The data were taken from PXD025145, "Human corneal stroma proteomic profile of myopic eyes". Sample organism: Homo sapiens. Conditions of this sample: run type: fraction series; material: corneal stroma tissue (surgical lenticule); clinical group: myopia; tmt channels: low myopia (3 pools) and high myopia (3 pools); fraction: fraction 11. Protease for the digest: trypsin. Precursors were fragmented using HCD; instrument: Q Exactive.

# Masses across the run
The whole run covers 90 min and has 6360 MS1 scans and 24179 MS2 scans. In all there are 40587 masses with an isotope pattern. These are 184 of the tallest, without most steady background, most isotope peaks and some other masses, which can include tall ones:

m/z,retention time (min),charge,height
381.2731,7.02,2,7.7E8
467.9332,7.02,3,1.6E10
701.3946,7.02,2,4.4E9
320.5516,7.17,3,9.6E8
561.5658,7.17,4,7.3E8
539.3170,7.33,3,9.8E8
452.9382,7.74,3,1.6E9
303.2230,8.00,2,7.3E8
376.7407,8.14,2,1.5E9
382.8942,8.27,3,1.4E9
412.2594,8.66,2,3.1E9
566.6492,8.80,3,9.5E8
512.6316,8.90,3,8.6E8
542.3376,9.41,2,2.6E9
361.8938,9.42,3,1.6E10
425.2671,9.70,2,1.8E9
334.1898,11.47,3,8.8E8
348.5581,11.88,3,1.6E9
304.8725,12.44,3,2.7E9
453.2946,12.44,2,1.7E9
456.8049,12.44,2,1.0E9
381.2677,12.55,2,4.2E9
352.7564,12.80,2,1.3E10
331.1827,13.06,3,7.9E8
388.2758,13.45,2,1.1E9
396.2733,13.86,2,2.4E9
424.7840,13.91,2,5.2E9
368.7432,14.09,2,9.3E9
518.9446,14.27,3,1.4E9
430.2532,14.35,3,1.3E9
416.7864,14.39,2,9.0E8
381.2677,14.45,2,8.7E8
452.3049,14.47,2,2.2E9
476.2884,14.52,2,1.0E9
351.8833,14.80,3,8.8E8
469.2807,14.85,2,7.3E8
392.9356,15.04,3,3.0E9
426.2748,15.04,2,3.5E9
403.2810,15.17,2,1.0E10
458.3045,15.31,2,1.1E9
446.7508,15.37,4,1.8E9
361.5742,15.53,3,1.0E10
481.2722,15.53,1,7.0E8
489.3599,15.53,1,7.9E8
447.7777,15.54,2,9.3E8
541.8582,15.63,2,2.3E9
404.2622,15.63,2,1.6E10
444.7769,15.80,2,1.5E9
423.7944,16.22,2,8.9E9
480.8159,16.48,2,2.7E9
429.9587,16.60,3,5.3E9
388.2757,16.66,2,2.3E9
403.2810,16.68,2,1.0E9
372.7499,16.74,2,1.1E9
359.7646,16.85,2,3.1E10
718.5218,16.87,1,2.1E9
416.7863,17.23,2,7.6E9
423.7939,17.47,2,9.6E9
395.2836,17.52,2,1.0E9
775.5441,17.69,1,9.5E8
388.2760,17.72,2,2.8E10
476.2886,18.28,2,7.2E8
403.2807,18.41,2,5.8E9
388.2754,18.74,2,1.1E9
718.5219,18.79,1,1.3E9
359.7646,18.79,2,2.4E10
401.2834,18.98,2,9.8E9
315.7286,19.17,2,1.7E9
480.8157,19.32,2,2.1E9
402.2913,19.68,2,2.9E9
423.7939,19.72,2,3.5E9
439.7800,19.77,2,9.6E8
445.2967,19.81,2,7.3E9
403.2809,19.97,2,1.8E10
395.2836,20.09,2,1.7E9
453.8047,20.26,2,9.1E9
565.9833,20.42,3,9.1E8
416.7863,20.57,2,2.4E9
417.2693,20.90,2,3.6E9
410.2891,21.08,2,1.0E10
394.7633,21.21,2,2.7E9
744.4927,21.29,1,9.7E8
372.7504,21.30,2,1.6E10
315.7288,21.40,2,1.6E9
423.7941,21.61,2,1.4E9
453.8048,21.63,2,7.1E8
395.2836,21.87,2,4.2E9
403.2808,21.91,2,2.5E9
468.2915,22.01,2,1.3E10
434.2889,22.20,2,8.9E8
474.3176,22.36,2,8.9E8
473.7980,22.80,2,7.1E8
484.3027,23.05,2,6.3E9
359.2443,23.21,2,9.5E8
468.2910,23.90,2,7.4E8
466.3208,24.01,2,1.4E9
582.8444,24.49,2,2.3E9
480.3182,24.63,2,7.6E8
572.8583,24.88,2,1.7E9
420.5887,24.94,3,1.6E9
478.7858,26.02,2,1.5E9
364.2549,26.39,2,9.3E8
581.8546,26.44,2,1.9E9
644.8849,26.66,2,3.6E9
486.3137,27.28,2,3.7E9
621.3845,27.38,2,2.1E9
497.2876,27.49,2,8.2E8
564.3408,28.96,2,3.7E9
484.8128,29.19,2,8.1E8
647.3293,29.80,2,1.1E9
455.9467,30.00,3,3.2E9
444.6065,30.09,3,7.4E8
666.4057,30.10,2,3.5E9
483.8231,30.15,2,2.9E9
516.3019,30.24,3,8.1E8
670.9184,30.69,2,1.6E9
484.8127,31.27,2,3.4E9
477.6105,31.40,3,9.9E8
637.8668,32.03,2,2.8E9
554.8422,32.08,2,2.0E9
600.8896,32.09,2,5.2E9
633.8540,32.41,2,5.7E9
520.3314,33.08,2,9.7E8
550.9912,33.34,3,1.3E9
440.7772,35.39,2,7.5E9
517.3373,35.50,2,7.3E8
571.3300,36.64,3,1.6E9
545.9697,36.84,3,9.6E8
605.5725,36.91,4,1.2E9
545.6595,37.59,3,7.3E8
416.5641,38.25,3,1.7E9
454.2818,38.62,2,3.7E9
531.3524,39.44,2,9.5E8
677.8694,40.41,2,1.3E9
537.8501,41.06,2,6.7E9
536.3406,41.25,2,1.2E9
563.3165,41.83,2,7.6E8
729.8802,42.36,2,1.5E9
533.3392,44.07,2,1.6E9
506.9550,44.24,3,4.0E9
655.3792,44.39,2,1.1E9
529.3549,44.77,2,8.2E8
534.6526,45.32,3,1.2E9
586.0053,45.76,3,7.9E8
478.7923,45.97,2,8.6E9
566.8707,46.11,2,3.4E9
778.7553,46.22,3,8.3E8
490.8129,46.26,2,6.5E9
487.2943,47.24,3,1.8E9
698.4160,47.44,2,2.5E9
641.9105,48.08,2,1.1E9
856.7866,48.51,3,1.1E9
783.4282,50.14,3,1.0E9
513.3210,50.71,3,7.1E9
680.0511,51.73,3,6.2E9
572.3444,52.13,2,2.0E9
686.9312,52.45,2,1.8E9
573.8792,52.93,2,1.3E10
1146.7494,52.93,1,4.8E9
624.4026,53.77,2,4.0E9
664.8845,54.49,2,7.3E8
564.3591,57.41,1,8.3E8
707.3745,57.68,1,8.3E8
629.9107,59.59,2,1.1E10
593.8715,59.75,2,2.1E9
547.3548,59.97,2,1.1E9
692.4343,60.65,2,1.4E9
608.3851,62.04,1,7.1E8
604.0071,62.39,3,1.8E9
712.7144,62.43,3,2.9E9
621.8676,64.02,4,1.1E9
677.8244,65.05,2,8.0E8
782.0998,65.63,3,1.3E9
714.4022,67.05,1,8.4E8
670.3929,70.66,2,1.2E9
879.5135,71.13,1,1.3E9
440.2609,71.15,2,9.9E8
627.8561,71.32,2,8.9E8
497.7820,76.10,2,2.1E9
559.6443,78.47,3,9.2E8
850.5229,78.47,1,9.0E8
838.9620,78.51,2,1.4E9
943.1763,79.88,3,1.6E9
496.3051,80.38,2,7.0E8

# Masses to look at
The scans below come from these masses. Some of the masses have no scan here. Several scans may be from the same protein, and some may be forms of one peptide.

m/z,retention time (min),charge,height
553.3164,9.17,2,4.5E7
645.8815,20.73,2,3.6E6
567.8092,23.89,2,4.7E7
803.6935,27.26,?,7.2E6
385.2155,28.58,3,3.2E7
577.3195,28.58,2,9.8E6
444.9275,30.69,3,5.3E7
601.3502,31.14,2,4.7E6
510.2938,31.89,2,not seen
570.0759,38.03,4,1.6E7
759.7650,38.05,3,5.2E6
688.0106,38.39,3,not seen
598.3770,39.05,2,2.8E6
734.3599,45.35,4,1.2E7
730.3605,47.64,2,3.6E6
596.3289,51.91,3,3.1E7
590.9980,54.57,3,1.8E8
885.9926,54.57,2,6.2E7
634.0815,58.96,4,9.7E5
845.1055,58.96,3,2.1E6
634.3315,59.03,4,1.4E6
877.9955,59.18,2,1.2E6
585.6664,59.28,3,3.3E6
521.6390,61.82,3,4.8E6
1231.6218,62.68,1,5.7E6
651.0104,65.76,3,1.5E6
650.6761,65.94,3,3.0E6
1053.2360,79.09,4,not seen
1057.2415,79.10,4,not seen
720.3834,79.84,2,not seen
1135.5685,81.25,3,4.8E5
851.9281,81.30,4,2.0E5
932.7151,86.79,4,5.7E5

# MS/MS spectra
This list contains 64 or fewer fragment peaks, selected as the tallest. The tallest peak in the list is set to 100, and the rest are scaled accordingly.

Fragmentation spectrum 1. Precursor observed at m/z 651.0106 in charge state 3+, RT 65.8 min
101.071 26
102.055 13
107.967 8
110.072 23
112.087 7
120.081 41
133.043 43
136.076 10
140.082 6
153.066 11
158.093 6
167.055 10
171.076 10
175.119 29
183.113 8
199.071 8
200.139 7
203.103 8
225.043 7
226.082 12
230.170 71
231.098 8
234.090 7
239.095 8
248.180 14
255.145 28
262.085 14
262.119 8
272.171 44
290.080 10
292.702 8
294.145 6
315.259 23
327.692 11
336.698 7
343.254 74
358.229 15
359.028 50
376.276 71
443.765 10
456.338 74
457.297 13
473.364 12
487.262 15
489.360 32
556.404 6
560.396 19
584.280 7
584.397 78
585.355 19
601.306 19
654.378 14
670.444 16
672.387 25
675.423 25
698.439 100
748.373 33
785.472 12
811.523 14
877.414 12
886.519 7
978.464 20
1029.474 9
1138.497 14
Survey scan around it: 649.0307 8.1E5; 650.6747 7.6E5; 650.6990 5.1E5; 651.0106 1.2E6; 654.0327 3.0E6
What each peak is: 175.119: y1 | 272.171: y2 | 487.262: y4 | 601.306: y5 | 748.373: y6 | 877.414: y7 | 978.464: y8 | 1138.497: y9 | 343.254: b1 | 456.338: b2 | 584.397: b3 | 698.439: b4 | 811.523: b5 | 158.093: y1-NH3 | 255.145: y2-NH3 | 584.280: y5-NH3 | 315.259: a1 | 556.404: a3 | 670.444: a4 | 203.103: int(TE-CO) | 231.098: int(TE) | 234.090: int(C(cam)T-CO) | 262.085: int(C(cam)T) | 262.119: int(FN) | 101.071: immonium Q | 102.055: immonium E | 112.087: immonium R-NH3 | 120.081: immonium F | 133.043: immonium C(cam) | 230.170: tag ion
Peptide: (tmt)-IIQNIC(cam)TEFNSQPR as its M+2 isotope
Confidence: 99%
Could also be: none in contention
Protein: Vitrin (VIT, Q6UXI7)

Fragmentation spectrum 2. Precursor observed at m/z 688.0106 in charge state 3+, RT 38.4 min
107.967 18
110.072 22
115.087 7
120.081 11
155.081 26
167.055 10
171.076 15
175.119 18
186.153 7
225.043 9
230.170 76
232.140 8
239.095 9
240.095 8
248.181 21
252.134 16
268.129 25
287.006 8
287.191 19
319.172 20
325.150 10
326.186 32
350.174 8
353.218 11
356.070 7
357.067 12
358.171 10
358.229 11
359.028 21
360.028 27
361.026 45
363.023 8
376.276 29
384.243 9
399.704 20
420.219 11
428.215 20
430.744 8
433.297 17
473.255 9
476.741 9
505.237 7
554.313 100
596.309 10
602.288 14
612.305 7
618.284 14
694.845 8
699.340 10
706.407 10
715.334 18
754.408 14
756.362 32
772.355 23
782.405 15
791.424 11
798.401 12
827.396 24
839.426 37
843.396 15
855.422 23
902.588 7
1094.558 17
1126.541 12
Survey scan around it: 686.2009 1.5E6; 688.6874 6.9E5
What each peak is: 175.119: y1 | 232.140: y2 | 319.172: y3 | 505.237: y5 | 618.284: y6 | 715.334: y7 | 358.171: y7²⁺ | 772.355: y8 | 843.396: y9 | 1126.541: y12 | 612.305: y13²⁺ | 287.191: b1 | 384.243: b2 | 554.313: b4 | 782.405: b6 | 839.426: b7 | 754.408: a6 | 268.129: int(PP(ox)G) | 325.150: int(GPP(ox)G) | 230.170: tag ion
Peptide: (tmt)-GPP(ox)GPMGPP(ox)GLAGPP(ox)GESGR
Confidence: 60%
Could also be: none in contention
Protein: Collagen alpha-1(I) chain (COL1A1, P02452), if the peptide is right

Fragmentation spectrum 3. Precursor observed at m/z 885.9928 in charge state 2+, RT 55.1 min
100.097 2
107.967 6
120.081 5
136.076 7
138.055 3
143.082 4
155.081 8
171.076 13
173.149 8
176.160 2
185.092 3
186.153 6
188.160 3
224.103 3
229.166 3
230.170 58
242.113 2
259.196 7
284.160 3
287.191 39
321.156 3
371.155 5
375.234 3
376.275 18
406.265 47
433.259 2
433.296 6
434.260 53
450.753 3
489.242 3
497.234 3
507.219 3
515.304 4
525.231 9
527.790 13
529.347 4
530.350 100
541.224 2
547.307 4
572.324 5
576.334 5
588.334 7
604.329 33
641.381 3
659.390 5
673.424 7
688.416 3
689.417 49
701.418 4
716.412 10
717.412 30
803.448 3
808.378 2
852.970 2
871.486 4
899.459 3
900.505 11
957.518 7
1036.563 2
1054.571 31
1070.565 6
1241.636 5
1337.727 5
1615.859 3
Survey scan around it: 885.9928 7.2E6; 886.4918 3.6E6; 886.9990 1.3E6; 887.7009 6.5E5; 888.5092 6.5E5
What each peak is: 376.275: y1 | 433.296: y2 | 530.350: y3 | 659.390: y4 | 716.412: y5 | 803.448: y6 | 900.505: y7 | 450.753: y7²⁺ | 957.518: y8 | 1054.571: y9 | 527.790: y9²⁺ | 1337.727: y12 | 287.191: b1 | 434.260: b2 | 547.307: b3 | 604.329: b4 | 717.412: b5 | 871.486: b7 | 1241.636: b11 | 641.381: y4-H2O | 1036.563: y9-H2O | 259.196: a1 | 406.265: a2 | 576.334: a4 | 689.417: a5 | 143.082: int(P(ox)G-CO) | 155.081: int(PG) | 171.076: int(P(ox)G) | 185.092: int(PS) | 224.103: int(GPS-H2O) | 242.113: int(GPS) | 284.160: int(P(ox)GL) | 371.155: int(PSGE) | 525.231: int(PGPSGE) | 120.081: immonium F | 230.170: tag ion
Peptide: (tmt)-GFP(ox)GLPGPSGEPGK(tmt)
Confidence: 90%
Could also be: none in contention
Protein: Collagen alpha-1(I) chain (COL1A1, P02452) (or a close relative)

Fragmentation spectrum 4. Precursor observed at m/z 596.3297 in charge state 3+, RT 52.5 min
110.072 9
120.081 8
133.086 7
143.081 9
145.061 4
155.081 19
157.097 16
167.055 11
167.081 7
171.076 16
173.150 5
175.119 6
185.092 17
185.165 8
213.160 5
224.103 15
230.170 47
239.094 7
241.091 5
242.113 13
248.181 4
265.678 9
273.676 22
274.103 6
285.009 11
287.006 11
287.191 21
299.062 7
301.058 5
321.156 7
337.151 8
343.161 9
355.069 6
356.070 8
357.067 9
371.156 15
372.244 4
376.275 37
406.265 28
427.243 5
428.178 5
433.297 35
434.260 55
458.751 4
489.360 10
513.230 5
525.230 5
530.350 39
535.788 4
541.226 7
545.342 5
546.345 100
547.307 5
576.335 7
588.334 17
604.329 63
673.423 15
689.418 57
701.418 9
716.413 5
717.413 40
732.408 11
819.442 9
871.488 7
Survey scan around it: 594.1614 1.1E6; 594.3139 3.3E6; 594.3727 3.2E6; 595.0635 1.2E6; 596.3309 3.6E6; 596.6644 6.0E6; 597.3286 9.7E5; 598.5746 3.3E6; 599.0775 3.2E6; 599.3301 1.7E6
Against scan 3, the neutral mass is about 16.00 Da heavier. The peaks in common include scan 3's b1, b2, b3, b4, b5, b7, y1 and y2. Shifted by that mass, divided by the ion's charge: scan 3's y3 to 546.345, y5 to 732.408, y6 to 819.442, y7²⁺ to 458.751, y9²⁺ to 535.788.
What each peak is: 376.275: y1 | 433.297: y2 | 546.345: y3 | 273.676: y3²⁺ | 732.408: y5 | 819.442: y6 | 458.751: y7²⁺ | 535.788: y9²⁺ | 287.191: b1 | 434.260: b2 | 547.307: b3 | 604.329: b4 | 717.413: b5 | 871.488: b7 | 406.265: a2 | 576.335: a4 | 689.418: a5 | 143.081: int(P(ox)G-CO) | 145.061: int(SG) | 155.081: int(PG) | 157.097: int(PS-CO) | 167.081: int(PS-H2O) | 171.076: int(P(ox)G) | 185.092: int(PS) | 224.103: int(GPS-H2O) | 242.113: int(GPS) | 274.103: int(SGE) | 371.156: int(PSGE) | 525.230: int(PGPSGE) | 541.226: int(PSGEP(ox)G) | 120.081: immonium F | 230.170: tag ion
Peptide: (tmt)-GFP(ox)GLPGPSGEP(ox)GK(tmt)
Confidence: 75%
Could also be: none in contention
Protein: Collagen alpha-1(I) chain (COL1A1, P02452) (or a close relative), if the peptide is right

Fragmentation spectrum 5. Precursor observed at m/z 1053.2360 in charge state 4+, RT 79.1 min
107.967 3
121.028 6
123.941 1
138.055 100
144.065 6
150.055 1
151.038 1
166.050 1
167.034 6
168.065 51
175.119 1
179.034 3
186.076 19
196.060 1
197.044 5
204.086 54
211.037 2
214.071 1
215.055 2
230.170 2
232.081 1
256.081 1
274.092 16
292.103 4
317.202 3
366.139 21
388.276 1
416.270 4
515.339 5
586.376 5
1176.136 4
What each peak is: none
Peptide: none found

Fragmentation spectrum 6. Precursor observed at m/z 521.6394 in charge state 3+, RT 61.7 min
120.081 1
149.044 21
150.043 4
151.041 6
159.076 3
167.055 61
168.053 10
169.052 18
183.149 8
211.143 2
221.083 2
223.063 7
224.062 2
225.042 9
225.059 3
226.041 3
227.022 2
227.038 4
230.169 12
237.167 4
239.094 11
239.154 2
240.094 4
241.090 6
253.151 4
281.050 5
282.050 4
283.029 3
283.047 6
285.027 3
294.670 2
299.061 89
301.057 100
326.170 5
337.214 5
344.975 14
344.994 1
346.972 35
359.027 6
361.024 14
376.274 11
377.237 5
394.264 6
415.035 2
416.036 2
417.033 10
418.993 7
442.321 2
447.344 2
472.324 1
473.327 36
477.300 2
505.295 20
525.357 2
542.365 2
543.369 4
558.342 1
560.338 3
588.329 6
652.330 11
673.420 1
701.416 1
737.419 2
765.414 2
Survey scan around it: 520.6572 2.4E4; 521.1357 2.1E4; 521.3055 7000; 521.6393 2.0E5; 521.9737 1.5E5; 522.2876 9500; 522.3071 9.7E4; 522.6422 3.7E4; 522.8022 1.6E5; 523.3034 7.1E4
What each peak is: 376.274: y1 | 473.327: y2 | 237.167: y2²⁺ | 377.237: b1 | 505.295: b2 | 652.330: b3 | 765.414: b4 | 588.329: b3-CH4SO | 701.416: b4-CH4SO | 477.300: a2 | 737.419: a4 | 120.081: immonium F | 230.169: tag ion
Peptide: (tmt)-FQM(ox)IPLDPK(tmt)
Confidence: 90%
Could also be: none in contention
Protein: Thrombospondin-1 (THBS1, P07996)

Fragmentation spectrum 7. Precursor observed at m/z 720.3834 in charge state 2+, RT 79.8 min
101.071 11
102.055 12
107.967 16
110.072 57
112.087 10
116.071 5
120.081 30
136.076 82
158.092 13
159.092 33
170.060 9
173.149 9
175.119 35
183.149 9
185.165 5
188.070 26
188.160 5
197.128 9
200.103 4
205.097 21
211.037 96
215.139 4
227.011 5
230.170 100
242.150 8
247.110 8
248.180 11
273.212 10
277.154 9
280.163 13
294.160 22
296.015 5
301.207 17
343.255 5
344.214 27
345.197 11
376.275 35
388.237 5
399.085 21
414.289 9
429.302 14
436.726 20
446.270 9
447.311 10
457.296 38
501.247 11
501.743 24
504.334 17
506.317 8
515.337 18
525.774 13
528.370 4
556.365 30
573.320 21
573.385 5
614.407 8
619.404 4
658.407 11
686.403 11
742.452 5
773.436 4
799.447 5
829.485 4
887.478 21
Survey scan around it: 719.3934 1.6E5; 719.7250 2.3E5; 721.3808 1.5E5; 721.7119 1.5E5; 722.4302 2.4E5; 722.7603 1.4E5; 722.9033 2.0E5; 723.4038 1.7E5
What each peak is: none
Peptide: no peptide assigned

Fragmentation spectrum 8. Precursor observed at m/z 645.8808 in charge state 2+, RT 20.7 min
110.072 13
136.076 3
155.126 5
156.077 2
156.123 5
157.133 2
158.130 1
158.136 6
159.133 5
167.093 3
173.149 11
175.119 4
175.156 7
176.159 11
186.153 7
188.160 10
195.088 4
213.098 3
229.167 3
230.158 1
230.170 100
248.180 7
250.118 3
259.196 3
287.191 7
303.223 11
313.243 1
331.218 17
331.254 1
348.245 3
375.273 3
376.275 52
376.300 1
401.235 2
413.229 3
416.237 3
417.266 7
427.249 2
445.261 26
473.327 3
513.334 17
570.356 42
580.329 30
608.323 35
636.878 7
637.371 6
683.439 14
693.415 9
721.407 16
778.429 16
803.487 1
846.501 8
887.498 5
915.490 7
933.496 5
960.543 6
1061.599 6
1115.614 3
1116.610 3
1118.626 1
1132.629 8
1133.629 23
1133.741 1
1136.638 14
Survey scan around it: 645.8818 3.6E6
What each peak is: 376.275: y1 | 513.334: y2 | 570.356: y3 | 683.439: y4 | 846.501: y5 | 960.543: y6 | 331.218: b1 | 445.261: b2 | 608.323: b3 | 721.407: b4 | 778.429: b5 | 915.490: b6 | 427.249: b2-H2O | 303.223: a1 | 417.266: a2 | 580.329: a3 | 693.415: a4 | 887.498: a6 | 636.878: precursor-H2O²⁺ | 637.371: precursor-NH3²⁺ | 167.093: int(GH-CO) | 195.088: int(GH) | 110.072: immonium H | 136.076: immonium Y | 230.170: tag ion
Peptide: (tmt)-TNYIGHK(tmt)
Confidence: 99%
Could also be: none in contention
Protein: Thrombospondin-1 (THBS1, P07996)

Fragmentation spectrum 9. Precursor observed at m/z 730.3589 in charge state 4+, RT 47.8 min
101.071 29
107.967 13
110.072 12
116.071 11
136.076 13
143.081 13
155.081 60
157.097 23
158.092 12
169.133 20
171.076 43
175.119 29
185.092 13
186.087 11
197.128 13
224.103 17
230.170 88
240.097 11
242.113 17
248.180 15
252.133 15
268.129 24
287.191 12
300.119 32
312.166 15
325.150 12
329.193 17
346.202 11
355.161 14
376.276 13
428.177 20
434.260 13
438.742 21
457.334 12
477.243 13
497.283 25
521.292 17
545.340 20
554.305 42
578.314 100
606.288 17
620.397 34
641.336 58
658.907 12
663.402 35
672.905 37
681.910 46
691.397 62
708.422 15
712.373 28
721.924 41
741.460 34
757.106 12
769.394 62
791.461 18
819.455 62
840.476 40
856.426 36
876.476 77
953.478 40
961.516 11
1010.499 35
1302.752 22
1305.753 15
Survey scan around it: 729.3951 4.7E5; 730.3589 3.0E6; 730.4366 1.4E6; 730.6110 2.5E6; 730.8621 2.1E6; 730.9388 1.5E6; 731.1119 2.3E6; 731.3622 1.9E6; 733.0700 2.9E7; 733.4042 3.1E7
What each peak is: 175.119: y1 | 329.193: y3 | 497.283: y5 | 554.305: y6 | 641.336: y7 | 712.373: y8 | 769.394: y9 | 856.426: y10 | 953.478: y11 | 477.243: y11²⁺ | 1010.499: y12 | 287.191: b1 | 434.260: b2 | 521.292: b3 | 578.314: b4 | 691.397: b5 | 819.455: b6 | 876.476: b7 | 158.092: y1-NH3 | 312.166: y3-NH3 | 663.402: a5 | 791.461: a6 | 143.081: int(P(ox)G-CO) | 155.081: int(GP) | 157.097: int(PS-CO) | 171.076: int(P(ox)G) | 185.092: int(PS) | 186.087: int(QG) | 224.103: int(PGS-H2O) | 242.113: int(PGS) | 252.133: int(GPP) | 268.129: int(GPP(ox)) | 300.119: int(P(ox)GE) | 325.150: int(GPP(ox)G) | 355.161: int(PGSP(ox)) | 428.177: int(P(ox)GEQ) | 101.071: immonium Q | 230.170: tag ion
Peptide: (tmt)-GFSGLQGPP(ox)GPPGSP(ox)GEQGPSGASGPAGPR
Confidence: 20%
Could also be: (tmt)-GFSGLQGPP(ox)GPP(ox)GSPGEQGPSGASGPAGPR, 20%; (tmt)-GFSGLQGPPGPP(ox)GSP(ox)GEQGPSGASGPAGPR, 20%
Protein: Collagen alpha-1(I) chain (COL1A1, P02452), if the peptide is right

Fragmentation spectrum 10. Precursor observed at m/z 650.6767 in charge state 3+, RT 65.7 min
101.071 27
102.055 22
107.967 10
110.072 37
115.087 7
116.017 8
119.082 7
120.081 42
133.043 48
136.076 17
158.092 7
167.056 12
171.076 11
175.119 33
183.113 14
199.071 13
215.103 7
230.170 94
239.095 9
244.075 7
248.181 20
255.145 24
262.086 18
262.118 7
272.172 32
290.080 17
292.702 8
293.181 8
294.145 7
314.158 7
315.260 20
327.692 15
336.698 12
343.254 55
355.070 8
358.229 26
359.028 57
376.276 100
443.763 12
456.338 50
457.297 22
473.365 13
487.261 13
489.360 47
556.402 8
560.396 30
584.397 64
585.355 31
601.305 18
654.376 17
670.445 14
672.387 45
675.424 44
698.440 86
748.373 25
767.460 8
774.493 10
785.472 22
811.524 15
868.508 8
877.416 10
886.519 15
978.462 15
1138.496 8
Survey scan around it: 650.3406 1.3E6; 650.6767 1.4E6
What each peak is: 175.119: y1 | 272.172: y2 | 487.261: y4 | 601.305: y5 | 748.373: y6 | 877.416: y7 | 978.462: y8 | 1138.496: y9 | 343.254: b1 | 456.338: b2 | 584.397: b3 | 698.440: b4 | 811.524: b5 | 158.092: y1-NH3 | 255.145: y2-NH3 | 315.260: a1 | 556.402: a3 | 670.445: a4 | 101.071: immonium Q | 102.055: immonium E | 120.081: immonium F | 133.043: immonium C(cam) | 230.170: tag ion
Peptide: (tmt)-IIQNIC(cam)TEFNSQPR as its M+1 isotope
Confidence: 99%
Could also be: none in contention
Protein: Vitrin (VIT, Q6UXI7)

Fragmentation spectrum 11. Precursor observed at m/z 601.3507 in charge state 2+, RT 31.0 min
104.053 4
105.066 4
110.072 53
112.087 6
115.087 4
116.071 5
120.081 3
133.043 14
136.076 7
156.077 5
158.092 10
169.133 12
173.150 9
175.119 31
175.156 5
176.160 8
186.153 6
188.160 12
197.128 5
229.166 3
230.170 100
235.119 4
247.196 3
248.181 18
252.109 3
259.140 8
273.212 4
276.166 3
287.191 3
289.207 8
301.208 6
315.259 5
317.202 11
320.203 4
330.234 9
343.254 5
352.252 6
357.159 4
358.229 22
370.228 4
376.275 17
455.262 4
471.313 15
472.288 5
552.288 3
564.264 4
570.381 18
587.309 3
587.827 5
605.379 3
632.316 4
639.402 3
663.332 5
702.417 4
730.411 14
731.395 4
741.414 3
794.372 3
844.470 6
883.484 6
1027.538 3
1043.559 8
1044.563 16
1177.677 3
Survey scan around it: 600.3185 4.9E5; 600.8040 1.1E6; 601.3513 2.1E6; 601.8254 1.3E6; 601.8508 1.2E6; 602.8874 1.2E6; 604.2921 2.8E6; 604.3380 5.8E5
What each peak is: 175.119: y1 | 276.166: y2 | 472.288: y4 | 632.316: y5 | 844.470: y7 | 358.229: b1 | 471.313: b2 | 570.381: b3 | 730.411: b4 | 158.092: y1-NH3 | 259.140: y2-NH3 | 455.262: y4-NH3 | 330.234: a1 | 702.417: a4 | 357.159: int(VC(cam)P) | 112.087: immonium R-NH3 | 133.043: immonium C(cam) | 230.170: tag ion
Peptide: (tmt)-QLVC(cam)PVTR
Confidence: 99%
Could also be: none in contention
Protein: Carboxypeptidase N subunit 2 (CPN2, P22792)

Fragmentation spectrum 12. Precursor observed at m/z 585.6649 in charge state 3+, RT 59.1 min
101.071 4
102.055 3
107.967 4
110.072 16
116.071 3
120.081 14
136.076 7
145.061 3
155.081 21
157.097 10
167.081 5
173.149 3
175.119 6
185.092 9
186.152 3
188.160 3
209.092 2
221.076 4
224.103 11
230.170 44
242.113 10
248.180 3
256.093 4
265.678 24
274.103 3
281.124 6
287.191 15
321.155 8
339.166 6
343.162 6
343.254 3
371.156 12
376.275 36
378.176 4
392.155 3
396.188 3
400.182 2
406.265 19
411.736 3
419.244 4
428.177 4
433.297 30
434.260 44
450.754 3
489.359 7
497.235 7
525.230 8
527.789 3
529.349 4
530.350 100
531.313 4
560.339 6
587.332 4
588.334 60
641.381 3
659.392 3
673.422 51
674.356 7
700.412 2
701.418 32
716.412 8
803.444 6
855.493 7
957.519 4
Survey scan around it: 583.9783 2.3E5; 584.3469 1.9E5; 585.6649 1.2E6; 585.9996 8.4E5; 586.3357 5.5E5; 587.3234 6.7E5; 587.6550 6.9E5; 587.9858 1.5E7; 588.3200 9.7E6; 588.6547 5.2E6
Compared with scan 3, this peptide measures about 16.00 Da lighter. Shared peaks include that scan's y2, y3, y4, y5, y6, y7²⁺, y8 and y9²⁺. Moved by the same mass: scan 3's b3 to 531.313, b4 to 588.334, b5 to 701.418, b7 to 855.493.
What each peak is: 376.275: y1 | 433.297: y2 | 530.350: y3 | 265.678: y3²⁺ | 659.392: y4 | 716.412: y5 | 803.444: y6 | 450.754: y7²⁺ | 957.519: y8 | 527.789: y9²⁺ | 287.191: b1 | 434.260: b2 | 531.313: b3 | 588.334: b4 | 701.418: b5 | 855.493: b7 | 641.381: y4-H2O | 406.265: a2 | 560.339: a4 | 673.422: a5 | 145.061: int(SG) | 155.081: int(PG) | 157.097: int(PS-CO) | 167.081: int(PS-H2O) | 185.092: int(PS) | 224.103: int(GPS-H2O) | 242.113: int(GPS) | 256.093: int(SGE-H2O) | 274.103: int(SGE) | 339.166: int(PGPS) | 371.156: int(PSGE) | 396.188: int(PGPSG) | 525.230: int(PGPSGE) | 102.055: immonium E | 120.081: immonium F | 230.170: tag ion
Peptide: (tmt)-GFPGLPGPSGEPGK(tmt)
Confidence: 99%
Could also be: none in contention
Protein: Collagen alpha-1(I) chain (COL1A1, P02452) (or a close relative)

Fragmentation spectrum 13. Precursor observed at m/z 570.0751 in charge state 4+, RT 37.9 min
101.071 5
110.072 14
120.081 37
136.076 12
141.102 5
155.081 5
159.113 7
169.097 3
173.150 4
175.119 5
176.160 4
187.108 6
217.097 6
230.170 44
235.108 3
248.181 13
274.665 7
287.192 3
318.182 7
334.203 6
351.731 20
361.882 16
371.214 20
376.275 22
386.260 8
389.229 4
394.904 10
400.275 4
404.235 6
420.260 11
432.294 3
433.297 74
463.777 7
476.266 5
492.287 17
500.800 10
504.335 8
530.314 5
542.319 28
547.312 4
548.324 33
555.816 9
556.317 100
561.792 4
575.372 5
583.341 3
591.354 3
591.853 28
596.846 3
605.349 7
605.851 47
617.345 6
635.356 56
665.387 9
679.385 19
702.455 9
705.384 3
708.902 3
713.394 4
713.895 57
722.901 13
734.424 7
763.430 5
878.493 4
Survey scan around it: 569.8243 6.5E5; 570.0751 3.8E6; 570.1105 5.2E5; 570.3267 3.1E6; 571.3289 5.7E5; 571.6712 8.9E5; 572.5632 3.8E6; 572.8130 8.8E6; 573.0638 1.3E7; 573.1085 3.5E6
What each peak is: 376.275: y1 | 433.297: y2 | 548.324: y3 | 274.665: y3²⁺ | 635.356: y4 | 318.182: y4²⁺ | 734.424: y5 | 702.455: b2 | 351.731: b2²⁺ | 420.260: b3²⁺ | 463.777: b4²⁺ | 492.287: b5²⁺ | 556.317: b6²⁺ | 371.214: b6³⁺ | 605.851: b7²⁺ | 404.235: b7³⁺ | 679.385: b8²⁺ | 722.901: b9²⁺ | 530.314: y3-H2O | 617.345: y4-H2O | 547.312: b6-H2O²⁺ | 596.846: b7-H2O²⁺ | 713.895: b9-H2O²⁺ | 763.430: b10-H2O²⁺ | 159.113: int(SV-CO) | 169.097: int(SV-H2O) | 187.108: int(SV) | 217.097: int(FS-H2O) | 235.108: int(FS) | 101.071: immonium Q | 110.072: immonium H | 120.081: immonium F | 230.170: tag ion
Peptide: (tmt)-K(tmt)DHSGQVFSVVSN(deam)GK(tmt)
Confidence: 99%
Could also be: none in contention
Protein: Thrombospondin-1 (THBS1, P07996)

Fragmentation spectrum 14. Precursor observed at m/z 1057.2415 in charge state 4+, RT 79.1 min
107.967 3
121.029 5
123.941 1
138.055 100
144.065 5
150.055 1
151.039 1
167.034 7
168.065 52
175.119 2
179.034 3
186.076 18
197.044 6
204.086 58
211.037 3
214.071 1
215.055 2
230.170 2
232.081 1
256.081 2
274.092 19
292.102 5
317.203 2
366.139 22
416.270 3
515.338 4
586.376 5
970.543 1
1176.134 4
What each peak is: none
Peptide: no confident match

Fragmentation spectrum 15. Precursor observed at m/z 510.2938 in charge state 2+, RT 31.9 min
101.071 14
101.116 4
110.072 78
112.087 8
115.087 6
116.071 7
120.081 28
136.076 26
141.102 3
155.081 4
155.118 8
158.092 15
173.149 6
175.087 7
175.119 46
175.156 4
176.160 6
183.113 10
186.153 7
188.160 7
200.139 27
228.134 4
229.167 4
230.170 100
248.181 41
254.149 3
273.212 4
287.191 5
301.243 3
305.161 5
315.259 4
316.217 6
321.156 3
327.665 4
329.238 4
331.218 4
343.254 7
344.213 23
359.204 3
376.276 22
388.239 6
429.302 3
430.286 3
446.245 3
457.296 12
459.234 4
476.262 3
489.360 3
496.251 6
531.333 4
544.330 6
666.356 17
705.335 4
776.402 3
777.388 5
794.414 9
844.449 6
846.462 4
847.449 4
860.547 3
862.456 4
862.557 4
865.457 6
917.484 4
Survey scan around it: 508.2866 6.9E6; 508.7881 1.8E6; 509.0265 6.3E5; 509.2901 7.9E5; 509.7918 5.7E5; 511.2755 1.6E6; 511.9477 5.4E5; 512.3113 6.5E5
What each peak is: 175.119: y1 | 331.218: y2 | 287.191: b1 | 388.239: b2 | 158.092: y1-NH3 | 457.296: a3 | 112.087: immonium R-NH3 | 230.170: tag ion
Peptide: (tmt)-GTPAMRR as its M+2 isotope
Confidence: 35%
Could also be: (tmt)-GGDEVRR as its M+2 isotope, 25%

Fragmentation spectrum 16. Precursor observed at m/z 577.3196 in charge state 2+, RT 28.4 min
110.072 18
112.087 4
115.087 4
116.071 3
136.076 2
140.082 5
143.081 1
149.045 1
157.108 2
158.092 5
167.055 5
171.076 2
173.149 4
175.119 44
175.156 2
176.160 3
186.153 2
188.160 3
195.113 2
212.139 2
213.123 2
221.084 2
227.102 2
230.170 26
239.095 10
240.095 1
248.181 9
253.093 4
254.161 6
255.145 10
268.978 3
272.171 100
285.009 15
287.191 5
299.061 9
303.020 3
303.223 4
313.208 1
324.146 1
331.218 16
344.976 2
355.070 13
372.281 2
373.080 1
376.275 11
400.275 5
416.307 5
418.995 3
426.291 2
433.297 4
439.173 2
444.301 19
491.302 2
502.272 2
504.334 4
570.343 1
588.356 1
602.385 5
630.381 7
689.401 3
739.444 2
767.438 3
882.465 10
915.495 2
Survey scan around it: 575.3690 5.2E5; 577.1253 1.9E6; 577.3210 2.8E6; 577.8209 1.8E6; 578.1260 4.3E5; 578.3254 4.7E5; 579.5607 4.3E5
What each peak is: 175.119: y1 | 272.171: y2 | 331.218: b1 | 444.301: b2 | 630.381: b3 | 767.438: b4 | 882.465: b5 | 157.108: y1-H2O | 158.092: y1-NH3 | 254.161: y2-H2O | 255.145: y2-NH3 | 426.291: b2-H2O | 303.223: a1 | 416.307: a2 | 602.385: a3 | 739.444: a4 | 253.093: int(HD) | 324.146: int(WH) | 439.173: int(WHD) | 110.072: immonium H | 112.087: immonium R-NH3 | 230.170: tag ion
Peptide: (tmt)-TLWHDPR
Confidence: 95%
Could also be: none in contention
Protein: Thrombospondin-1 (THBS1, P07996) (or a close relative)

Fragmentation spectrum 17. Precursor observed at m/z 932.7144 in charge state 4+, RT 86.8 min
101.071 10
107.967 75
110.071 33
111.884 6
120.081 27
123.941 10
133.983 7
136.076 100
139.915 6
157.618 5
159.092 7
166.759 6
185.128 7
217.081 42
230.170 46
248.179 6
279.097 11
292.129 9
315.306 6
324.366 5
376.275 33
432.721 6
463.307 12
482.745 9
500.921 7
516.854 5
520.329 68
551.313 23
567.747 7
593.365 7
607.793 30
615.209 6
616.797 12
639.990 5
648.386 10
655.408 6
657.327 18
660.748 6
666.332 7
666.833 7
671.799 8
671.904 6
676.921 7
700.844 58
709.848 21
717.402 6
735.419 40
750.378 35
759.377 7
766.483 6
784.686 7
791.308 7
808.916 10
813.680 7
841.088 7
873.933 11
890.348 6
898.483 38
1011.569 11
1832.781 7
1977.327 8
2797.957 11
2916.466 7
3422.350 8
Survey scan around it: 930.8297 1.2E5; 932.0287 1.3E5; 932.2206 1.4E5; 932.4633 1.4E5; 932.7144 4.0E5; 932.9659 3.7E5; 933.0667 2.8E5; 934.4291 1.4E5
What each peak is: 376.275: y1 | 463.307: y2 | 520.329: y3 | 648.386: y4 | 735.419: y5 | 898.483: y6 | 1011.569: y7 | 551.313: b3 | 616.797: b9²⁺ | 666.332: b10²⁺ | 709.848: b11²⁺ | 759.377: b12²⁺ | 808.916: b13²⁺ | 717.402: y5-H2O | 482.745: b7-H2O²⁺ | 607.793: b9-H2O²⁺ | 657.327: b10-H2O²⁺ | 700.844: b11-H2O²⁺ | 750.378: b12-H2O²⁺ | 185.128: int(AL) | 217.081: int(TD) | 279.097: int(DY) | 292.129: int(QY) | 101.071: immonium Q | 110.071: immonium H | 136.076: immonium Y | 159.092: immonium W | 230.170: tag ion | 666.833: b10²⁺ M+1
Peptide: (tmt)-SPHWGSTYSVSVVETDYDQYALLYSQGSK(tmt) as its M+2 isotope
Confidence: 85%
Could also be: none in contention
Protein: Prostaglandin-H2 D-isomerase (PTGDS, P41222)

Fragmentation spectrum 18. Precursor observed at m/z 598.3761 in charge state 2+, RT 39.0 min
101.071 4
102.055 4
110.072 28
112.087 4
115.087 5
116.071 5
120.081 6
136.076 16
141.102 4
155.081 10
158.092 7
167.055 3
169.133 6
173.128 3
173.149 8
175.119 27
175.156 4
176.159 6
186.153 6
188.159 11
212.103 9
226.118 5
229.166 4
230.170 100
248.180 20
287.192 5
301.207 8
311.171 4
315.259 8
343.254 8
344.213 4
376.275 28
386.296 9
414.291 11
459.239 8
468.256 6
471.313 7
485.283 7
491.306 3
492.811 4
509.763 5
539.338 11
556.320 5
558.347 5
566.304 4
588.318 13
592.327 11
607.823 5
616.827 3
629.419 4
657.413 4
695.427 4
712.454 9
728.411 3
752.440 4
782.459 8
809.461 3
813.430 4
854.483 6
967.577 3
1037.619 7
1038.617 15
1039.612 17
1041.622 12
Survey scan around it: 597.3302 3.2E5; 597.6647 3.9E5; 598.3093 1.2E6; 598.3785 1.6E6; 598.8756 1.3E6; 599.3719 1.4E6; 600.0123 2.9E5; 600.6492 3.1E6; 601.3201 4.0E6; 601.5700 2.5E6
What each peak is: 376.275: y1 | 539.338: y2 | 695.427: y4 | 558.347: b4 | 657.413: b5 | 629.419: a5 | 136.076: immonium Y | 230.170: tag ion
Peptide: (tmt)-TIGGVYK(tmt)
Confidence: 80%
Could also be: none in contention
Protein: Isoform 4 of BBSome-interacting protein 1 (BBIP1, A8MTZ0-4), if the peptide is right

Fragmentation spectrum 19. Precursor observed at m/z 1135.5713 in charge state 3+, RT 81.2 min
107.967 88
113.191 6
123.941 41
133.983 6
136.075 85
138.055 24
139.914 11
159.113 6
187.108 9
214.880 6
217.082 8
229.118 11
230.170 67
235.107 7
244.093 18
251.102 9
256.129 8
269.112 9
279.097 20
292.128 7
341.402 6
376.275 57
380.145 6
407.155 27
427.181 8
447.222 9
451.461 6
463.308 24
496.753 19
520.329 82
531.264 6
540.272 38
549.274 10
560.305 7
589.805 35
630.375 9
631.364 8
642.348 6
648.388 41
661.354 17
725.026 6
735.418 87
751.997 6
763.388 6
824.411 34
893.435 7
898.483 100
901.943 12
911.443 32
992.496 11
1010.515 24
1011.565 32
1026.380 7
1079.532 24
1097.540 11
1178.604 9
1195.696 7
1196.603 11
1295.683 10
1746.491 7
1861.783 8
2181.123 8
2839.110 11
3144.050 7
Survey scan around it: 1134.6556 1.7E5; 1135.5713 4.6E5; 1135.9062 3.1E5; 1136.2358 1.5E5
What each peak is: 376.275: y1 | 463.308: y2 | 520.329: y3 | 648.388: y4 | 735.418: y5 | 898.483: y6 | 1011.565: y7 | 1195.696: y9 | 560.305: b3 | 661.354: b4 | 824.411: b5 | 911.443: b6 | 1010.515: b7 | 1097.540: b8 | 1196.603: b9 | 1295.683: b10 | 630.375: y4-H2O | 631.364: y4-NH3 | 893.435: b6-H2O | 992.496: b7-H2O | 1079.532: b8-H2O | 1178.604: b9-H2O | 159.113: int(SV-CO) | 187.108: int(SV) | 217.082: int(TD) | 229.118: int(VE) | 235.107: int(YA) | 244.093: int(DQ) | 251.102: int(YS) | 279.097: int(DY) | 292.128: int(QY) | 380.145: int(TDY) | 407.155: int(YDQ) | 136.075: immonium Y | 230.170: tag ion
Peptide: (tmt)-WGSTYSVSVVETDYDQYALLYSQGSK(tmt)
Confidence: 99%
Could also be: none in contention
Protein: Prostaglandin-H2 D-isomerase (PTGDS, P41222)

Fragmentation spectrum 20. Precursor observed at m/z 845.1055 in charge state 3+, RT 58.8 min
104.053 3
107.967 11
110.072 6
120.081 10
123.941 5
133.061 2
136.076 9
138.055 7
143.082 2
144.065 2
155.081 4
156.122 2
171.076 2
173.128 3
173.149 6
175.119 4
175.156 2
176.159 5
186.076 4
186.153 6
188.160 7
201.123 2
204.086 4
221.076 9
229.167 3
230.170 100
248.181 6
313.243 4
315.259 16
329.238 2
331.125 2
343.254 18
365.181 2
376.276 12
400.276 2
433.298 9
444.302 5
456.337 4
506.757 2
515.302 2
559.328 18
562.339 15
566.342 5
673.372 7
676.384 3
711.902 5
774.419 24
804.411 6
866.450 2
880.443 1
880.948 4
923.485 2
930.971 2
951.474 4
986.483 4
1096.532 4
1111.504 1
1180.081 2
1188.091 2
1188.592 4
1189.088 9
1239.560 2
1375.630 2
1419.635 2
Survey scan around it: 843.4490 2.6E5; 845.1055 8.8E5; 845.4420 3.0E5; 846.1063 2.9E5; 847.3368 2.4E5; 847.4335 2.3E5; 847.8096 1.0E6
What each peak is: 376.276: y1 | 433.298: y2 | 562.339: y3 | 774.419: y5 | 566.342: y6²⁺ | 676.384: y8²⁺ | 711.902: y9²⁺ | 930.971: y12²⁺ | 343.254: b1 | 444.302: b2 | 559.328: b3 | 673.372: b4 | 804.411: b5 | 951.474: b6 | 1111.504: b7 | 1239.560: b9 | 880.443: b11²⁺ | 986.483: b13²⁺ | 315.259: a1 | 923.485: a6 | 331.125: int(TDN) | 104.053: immonium M | 120.081: immonium F | 136.076: immonium Y | 230.170: tag ion
Peptide: (tmt)-ITDNMFC(cam)AGYK(tmt)PDEGK(tmt)
Confidence: 99%
Could also be: none in contention
Protein: Prothrombin (F2, P00734)

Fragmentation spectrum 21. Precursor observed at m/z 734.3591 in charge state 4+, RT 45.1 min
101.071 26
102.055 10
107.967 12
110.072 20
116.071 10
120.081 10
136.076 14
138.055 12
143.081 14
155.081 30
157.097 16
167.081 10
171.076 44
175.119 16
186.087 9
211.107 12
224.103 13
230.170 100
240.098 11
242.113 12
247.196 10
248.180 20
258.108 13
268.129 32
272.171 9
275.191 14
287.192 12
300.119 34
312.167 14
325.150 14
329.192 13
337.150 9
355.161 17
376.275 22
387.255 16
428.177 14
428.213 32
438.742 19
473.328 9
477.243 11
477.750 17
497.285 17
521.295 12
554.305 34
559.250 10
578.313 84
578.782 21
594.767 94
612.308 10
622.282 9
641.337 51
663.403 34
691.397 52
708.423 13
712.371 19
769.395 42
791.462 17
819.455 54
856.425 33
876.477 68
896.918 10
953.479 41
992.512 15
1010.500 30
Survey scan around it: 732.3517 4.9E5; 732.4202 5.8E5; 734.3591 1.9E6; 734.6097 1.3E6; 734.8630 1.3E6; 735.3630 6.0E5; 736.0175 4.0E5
What each peak is: 175.119: y1 | 272.171: y2 | 329.192: y3 | 497.285: y5 | 554.305: y6 | 641.337: y7 | 712.371: y8 | 769.395: y9 | 856.425: y10 | 953.479: y11 | 477.243: y11²⁺ | 1010.500: y12 | 287.192: b1 | 521.295: b3 | 578.313: b4 | 691.397: b5 | 819.455: b6 | 876.477: b7 | 312.167: y3-NH3 | 663.403: a5 | 791.462: a6 | 143.081: int(P(ox)G-CO) | 155.081: int(GP) | 171.076: int(P(ox)G) | 186.087: int(QG) | 211.107: int(PP(ox)) | 224.103: int(GPS-H2O) | 240.098: int(EQ-H2O) | 242.113: int(GPS) | 258.108: int(EQ) | 268.129: int(GPP(ox)) | 300.119: int(P(ox)GE) | 325.150: int(GPP(ox)G) | 355.161: int(PP(ox)GS) | 428.177: int(P(ox)GEQ) | 101.071: immonium Q | 102.055: immonium E | 120.081: immonium F | 230.170: tag ion
Peptide: (tmt)-GFSGLQGPP(ox)GPP(ox)GSP(ox)GEQGPSGASGPAGPR
Confidence: 50%
Could also be: none in contention
Protein: Collagen alpha-1(I) chain (COL1A1, P02452), if the peptide is right

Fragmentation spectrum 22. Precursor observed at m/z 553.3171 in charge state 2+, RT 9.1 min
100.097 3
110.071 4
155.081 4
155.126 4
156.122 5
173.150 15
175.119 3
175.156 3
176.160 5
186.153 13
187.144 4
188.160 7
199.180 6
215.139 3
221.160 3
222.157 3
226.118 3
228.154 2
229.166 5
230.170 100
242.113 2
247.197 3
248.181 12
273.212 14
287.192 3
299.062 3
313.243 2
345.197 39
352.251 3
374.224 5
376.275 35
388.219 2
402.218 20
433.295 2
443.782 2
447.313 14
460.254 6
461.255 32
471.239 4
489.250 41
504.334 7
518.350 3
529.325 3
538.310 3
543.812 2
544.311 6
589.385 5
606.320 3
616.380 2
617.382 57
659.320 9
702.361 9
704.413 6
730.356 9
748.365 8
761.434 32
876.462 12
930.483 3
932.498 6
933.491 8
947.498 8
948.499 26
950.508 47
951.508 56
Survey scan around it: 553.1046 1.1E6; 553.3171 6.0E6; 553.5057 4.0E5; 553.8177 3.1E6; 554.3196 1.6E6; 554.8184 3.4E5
What each peak is: 376.275: y1 | 447.313: y2 | 504.334: y3 | 617.382: y4 | 704.413: y5 | 761.434: y6 | 345.197: b1 | 402.218: b2 | 489.250: b3 | 659.320: b5 | 730.356: b6 | 471.239: b3-H2O | 374.224: a2 | 461.255: a3 | 702.361: a6 | 544.311: precursor-H2O²⁺ | 242.113: int(P(ox)GA) | 230.170: tag ion
Peptide: (tmt)-DGSP(ox)GAK(tmt)
Confidence: 90%
Could also be: none in contention
Protein: Collagen alpha-1(I) chain (COL1A1, P02452)

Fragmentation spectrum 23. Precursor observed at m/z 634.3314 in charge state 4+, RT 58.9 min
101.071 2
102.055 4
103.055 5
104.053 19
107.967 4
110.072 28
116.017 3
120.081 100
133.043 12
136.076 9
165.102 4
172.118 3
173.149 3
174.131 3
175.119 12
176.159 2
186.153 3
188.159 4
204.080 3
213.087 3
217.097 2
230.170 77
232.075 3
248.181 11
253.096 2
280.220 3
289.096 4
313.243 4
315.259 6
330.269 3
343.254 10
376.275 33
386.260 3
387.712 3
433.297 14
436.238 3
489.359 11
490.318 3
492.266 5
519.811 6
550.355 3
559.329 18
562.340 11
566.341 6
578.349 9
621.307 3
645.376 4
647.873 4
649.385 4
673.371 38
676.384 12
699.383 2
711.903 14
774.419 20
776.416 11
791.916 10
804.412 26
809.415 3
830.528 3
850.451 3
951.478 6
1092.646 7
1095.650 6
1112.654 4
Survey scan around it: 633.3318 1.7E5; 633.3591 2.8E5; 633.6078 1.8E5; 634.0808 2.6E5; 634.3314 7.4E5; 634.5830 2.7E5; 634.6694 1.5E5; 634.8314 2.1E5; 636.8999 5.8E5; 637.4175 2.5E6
What each peak is: 376.275: y1 | 433.297: y2 | 562.340: y3 | 774.419: y5 | 387.712: y5²⁺ | 566.341: y6²⁺ | 647.873: y7²⁺ | 676.384: y8²⁺ | 711.903: y9²⁺ | 791.916: y10²⁺ | 343.254: b1 | 559.329: b3 | 673.371: b4 | 804.412: b5 | 951.478: b6 | 315.259: a1 | 645.376: a4 | 776.416: a5 | 204.080: int(C(cam)A-CO) | 213.087: int(PD) | 232.075: int(C(cam)A) | 289.096: int(C(cam)AG) | 578.349: int(GYK(tmt)) | 649.385: int(AGYK(tmt)) | 699.383: int(K(tmt)PDE) | 102.055: immonium E | 104.053: immonium M | 120.081: immonium F | 133.043: immonium C(cam) | 136.076: immonium Y | 230.170: tag ion
Peptide: (tmt)-ITDNMFC(cam)AGYK(tmt)PDEGK(tmt) as its M+1 isotope
Confidence: 99%
Could also be: none in contention
Protein: Prothrombin (F2, P00734)

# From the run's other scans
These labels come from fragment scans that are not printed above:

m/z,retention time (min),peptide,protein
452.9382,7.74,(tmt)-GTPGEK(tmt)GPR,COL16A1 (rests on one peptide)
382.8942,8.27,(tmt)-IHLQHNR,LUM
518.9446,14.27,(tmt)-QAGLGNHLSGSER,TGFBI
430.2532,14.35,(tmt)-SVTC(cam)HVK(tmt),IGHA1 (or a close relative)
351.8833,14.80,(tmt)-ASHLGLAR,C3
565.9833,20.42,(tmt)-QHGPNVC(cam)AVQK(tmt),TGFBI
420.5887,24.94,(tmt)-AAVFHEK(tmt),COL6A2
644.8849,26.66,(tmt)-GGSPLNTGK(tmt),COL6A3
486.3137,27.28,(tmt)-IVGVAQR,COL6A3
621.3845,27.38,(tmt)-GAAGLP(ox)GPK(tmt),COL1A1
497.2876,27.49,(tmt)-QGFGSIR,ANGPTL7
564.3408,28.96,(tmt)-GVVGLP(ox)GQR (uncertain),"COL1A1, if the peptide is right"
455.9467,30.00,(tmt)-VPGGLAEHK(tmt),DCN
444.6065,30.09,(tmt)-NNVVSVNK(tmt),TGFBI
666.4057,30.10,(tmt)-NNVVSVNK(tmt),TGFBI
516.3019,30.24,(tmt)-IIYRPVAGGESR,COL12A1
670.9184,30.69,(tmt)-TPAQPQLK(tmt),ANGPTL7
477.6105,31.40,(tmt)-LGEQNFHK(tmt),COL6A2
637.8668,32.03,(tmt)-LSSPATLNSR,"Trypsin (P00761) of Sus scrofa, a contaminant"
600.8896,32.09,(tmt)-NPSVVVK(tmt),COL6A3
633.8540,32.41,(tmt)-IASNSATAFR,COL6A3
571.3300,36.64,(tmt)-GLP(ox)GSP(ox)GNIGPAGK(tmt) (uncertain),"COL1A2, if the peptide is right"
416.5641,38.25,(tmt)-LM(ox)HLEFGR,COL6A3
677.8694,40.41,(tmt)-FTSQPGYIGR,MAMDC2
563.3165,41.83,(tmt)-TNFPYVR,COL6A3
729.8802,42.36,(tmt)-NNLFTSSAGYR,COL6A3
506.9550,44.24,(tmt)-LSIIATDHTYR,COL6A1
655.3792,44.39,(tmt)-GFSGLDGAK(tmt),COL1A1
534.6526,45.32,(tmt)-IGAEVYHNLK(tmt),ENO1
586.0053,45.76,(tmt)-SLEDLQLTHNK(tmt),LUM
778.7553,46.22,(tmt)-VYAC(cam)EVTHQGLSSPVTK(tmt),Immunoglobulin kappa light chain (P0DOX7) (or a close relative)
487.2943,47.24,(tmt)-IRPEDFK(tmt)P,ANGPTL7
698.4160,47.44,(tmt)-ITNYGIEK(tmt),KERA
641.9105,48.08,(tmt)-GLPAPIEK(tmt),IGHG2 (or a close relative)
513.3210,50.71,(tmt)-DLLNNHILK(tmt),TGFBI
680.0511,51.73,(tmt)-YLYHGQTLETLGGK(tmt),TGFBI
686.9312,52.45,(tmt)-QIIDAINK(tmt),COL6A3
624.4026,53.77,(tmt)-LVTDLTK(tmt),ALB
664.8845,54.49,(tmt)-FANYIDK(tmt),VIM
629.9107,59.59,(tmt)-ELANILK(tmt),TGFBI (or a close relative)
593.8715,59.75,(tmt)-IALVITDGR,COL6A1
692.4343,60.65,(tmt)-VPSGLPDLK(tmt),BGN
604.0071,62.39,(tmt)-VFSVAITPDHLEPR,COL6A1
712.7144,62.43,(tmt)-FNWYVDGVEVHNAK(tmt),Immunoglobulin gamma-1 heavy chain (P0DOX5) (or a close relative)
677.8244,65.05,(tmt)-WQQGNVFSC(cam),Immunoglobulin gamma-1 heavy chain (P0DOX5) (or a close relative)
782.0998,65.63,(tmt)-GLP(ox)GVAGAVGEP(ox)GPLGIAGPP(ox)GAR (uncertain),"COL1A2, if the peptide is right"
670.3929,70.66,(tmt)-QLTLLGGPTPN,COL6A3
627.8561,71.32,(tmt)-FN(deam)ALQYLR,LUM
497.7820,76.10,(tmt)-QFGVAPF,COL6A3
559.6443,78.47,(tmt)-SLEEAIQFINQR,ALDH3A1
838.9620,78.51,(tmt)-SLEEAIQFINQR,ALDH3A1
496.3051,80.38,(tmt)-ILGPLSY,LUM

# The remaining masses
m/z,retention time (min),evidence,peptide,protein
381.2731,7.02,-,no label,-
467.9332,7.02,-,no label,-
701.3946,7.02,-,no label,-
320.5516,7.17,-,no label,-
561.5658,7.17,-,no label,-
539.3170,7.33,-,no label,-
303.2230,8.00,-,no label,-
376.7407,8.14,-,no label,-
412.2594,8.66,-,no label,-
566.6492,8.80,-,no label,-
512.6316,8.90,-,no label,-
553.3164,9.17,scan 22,(tmt)-DGSP(ox)GAK(tmt),COL1A1
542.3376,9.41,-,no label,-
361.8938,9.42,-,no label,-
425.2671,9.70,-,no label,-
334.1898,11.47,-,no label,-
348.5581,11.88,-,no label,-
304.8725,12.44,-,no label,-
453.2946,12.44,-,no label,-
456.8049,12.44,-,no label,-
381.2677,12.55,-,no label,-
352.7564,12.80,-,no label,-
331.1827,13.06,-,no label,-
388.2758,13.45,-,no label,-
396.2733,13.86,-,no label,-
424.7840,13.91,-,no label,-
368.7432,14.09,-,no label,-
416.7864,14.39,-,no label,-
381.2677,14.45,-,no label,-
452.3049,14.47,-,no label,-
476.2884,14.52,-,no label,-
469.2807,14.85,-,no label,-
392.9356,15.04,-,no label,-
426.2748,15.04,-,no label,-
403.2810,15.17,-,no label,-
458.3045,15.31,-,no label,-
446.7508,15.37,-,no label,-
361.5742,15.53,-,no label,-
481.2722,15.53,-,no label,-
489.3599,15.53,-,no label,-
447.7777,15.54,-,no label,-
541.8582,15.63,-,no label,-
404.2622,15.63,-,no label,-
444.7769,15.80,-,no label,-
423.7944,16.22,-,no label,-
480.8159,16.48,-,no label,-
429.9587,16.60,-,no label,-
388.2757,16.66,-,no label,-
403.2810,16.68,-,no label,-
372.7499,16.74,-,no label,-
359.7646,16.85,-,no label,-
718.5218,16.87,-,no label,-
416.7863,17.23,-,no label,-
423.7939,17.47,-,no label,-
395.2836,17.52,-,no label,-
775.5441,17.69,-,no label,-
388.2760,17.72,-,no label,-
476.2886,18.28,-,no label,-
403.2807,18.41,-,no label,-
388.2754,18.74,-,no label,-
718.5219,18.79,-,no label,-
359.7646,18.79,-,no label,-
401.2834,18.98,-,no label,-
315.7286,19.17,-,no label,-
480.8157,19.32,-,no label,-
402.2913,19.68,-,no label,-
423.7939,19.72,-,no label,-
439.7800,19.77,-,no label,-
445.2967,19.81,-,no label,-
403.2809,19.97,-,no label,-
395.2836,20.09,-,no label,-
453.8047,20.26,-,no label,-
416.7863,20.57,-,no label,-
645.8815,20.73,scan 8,(tmt)-TNYIGHK(tmt),THBS1
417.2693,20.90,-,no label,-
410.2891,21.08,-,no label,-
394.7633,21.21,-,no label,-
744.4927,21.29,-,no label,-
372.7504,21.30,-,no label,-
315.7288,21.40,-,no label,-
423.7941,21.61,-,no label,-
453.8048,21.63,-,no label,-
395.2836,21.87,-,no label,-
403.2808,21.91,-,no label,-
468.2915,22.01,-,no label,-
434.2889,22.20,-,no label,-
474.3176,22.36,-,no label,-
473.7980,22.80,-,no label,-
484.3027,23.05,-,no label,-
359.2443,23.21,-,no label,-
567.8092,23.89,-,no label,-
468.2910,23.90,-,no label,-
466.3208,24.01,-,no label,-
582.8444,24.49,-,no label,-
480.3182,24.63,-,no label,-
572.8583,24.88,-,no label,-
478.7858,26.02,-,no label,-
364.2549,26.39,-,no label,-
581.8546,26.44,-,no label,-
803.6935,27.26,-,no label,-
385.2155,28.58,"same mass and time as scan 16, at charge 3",(tmt)-TLWHDPR,THBS1 (or a close relative)
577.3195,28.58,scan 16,(tmt)-TLWHDPR,THBS1 (or a close relative)
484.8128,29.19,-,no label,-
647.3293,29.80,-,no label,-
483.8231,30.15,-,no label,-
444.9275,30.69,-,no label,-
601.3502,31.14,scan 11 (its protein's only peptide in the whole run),(tmt)-QLVC(cam)PVTR,CPN2 (rests on one peptide)
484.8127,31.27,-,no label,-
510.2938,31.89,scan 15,(tmt)-GTPAMRR as its M+2 isotope (only a guess),-
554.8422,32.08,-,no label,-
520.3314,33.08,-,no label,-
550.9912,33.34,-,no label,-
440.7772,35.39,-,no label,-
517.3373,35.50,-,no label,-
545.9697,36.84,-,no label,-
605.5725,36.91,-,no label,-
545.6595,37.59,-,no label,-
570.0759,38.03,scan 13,(tmt)-K(tmt)DHSGQVFSVVSN(deam)GK(tmt),THBS1
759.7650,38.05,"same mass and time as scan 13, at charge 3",(tmt)-K(tmt)DHSGQVFSVVSN(deam)GK(tmt),THBS1
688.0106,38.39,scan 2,(tmt)-GPP(ox)GPMGPP(ox)GLAGPP(ox)GESGR (uncertain),"COL1A1, if the peptide is right"
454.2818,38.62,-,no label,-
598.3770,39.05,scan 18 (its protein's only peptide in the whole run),(tmt)-TIGGVYK(tmt) (uncertain),"BBIP1, if the peptide is right (rests on one peptide)"
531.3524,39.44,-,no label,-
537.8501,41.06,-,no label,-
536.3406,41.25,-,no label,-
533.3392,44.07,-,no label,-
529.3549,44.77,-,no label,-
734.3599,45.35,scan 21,(tmt)-GFSGLQGPP(ox)GPP(ox)GSP(ox)GEQGPSGASGPAGPR (uncertain),"COL1A1, if the peptide is right"
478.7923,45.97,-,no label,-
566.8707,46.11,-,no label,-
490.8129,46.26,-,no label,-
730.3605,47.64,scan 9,(tmt)-GFSGLQGPP(ox)GPPGSP(ox)GEQGPSGASGPAGPR (only a guess),"COL1A1, if the peptide is right"
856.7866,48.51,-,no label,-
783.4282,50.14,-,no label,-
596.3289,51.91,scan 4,(tmt)-GFP(ox)GLPGPSGEP(ox)GK(tmt) (uncertain),"COL1A1 (or a close relative), if the peptide is right"
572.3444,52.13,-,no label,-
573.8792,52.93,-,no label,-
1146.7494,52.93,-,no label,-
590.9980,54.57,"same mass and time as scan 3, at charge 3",(tmt)-GFP(ox)GLPGPSGEPGK(tmt),COL1A1 (or a close relative)
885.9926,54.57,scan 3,(tmt)-GFP(ox)GLPGPSGEPGK(tmt),COL1A1 (or a close relative)
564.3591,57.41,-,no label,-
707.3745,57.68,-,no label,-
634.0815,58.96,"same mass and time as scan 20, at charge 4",(tmt)-ITDNMFC(cam)AGYK(tmt)PDEGK(tmt),F2
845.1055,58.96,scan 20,(tmt)-ITDNMFC(cam)AGYK(tmt)PDEGK(tmt),F2
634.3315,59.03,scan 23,(tmt)-ITDNMFC(cam)AGYK(tmt)PDEGK(tmt) as its M+1 isotope,F2
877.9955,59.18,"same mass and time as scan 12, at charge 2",(tmt)-GFPGLPGPSGEPGK(tmt),COL1A1 (or a close relative)
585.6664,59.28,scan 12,(tmt)-GFPGLPGPSGEPGK(tmt),COL1A1 (or a close relative)
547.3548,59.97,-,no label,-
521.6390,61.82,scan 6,(tmt)-FQM(ox)IPLDPK(tmt),THBS1
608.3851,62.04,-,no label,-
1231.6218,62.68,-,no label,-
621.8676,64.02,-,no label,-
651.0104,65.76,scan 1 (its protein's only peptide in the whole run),(tmt)-IIQNIC(cam)TEFNSQPR as its M+2 isotope,VIT (rests on one peptide)
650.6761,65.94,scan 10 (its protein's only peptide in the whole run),(tmt)-IIQNIC(cam)TEFNSQPR as its M+1 isotope,VIT (rests on one peptide)
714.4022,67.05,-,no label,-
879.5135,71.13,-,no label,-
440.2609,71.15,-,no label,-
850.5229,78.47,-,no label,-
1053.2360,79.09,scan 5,no label,-
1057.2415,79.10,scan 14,no label,-
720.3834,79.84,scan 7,no label,-
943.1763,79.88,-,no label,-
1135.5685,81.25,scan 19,(tmt)-WGSTYSVSVVETDYDQYALLYSQGSK(tmt),PTGDS
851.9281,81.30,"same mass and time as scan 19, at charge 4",(tmt)-WGSTYSVSVVETDYDQYALLYSQGSK(tmt),PTGDS
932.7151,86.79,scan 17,(tmt)-SPHWGSTYSVSVVETDYDQYALLYSQGSK(tmt) as its M+2 isotope,PTGDS

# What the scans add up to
- Scans 3, 12 and 22: 2 peptides of Collagen alpha-1(I) chain (COL1A1, P02452). These scans cover residues 971-984 and 1027-1033 of its 1464 residues. 1 of the peptides could also come from a close relative. Scans 2, 4, 9 and 21 may belong here too.
- Scans 6, 8, 13 and 16: 4 peptides of Thrombospondin-1 (THBS1, P07996). These scans cover residues 110-124, 256-262, 960-968 and 1092-1098 of its 1170 residues. 1 of the peptides could also come from a close relative.
- Scans 17 and 19: 2 peptides of Prostaglandin-H2 D-isomerase (PTGDS, P41222). These scans cover residues 109-137 of its 190 residues.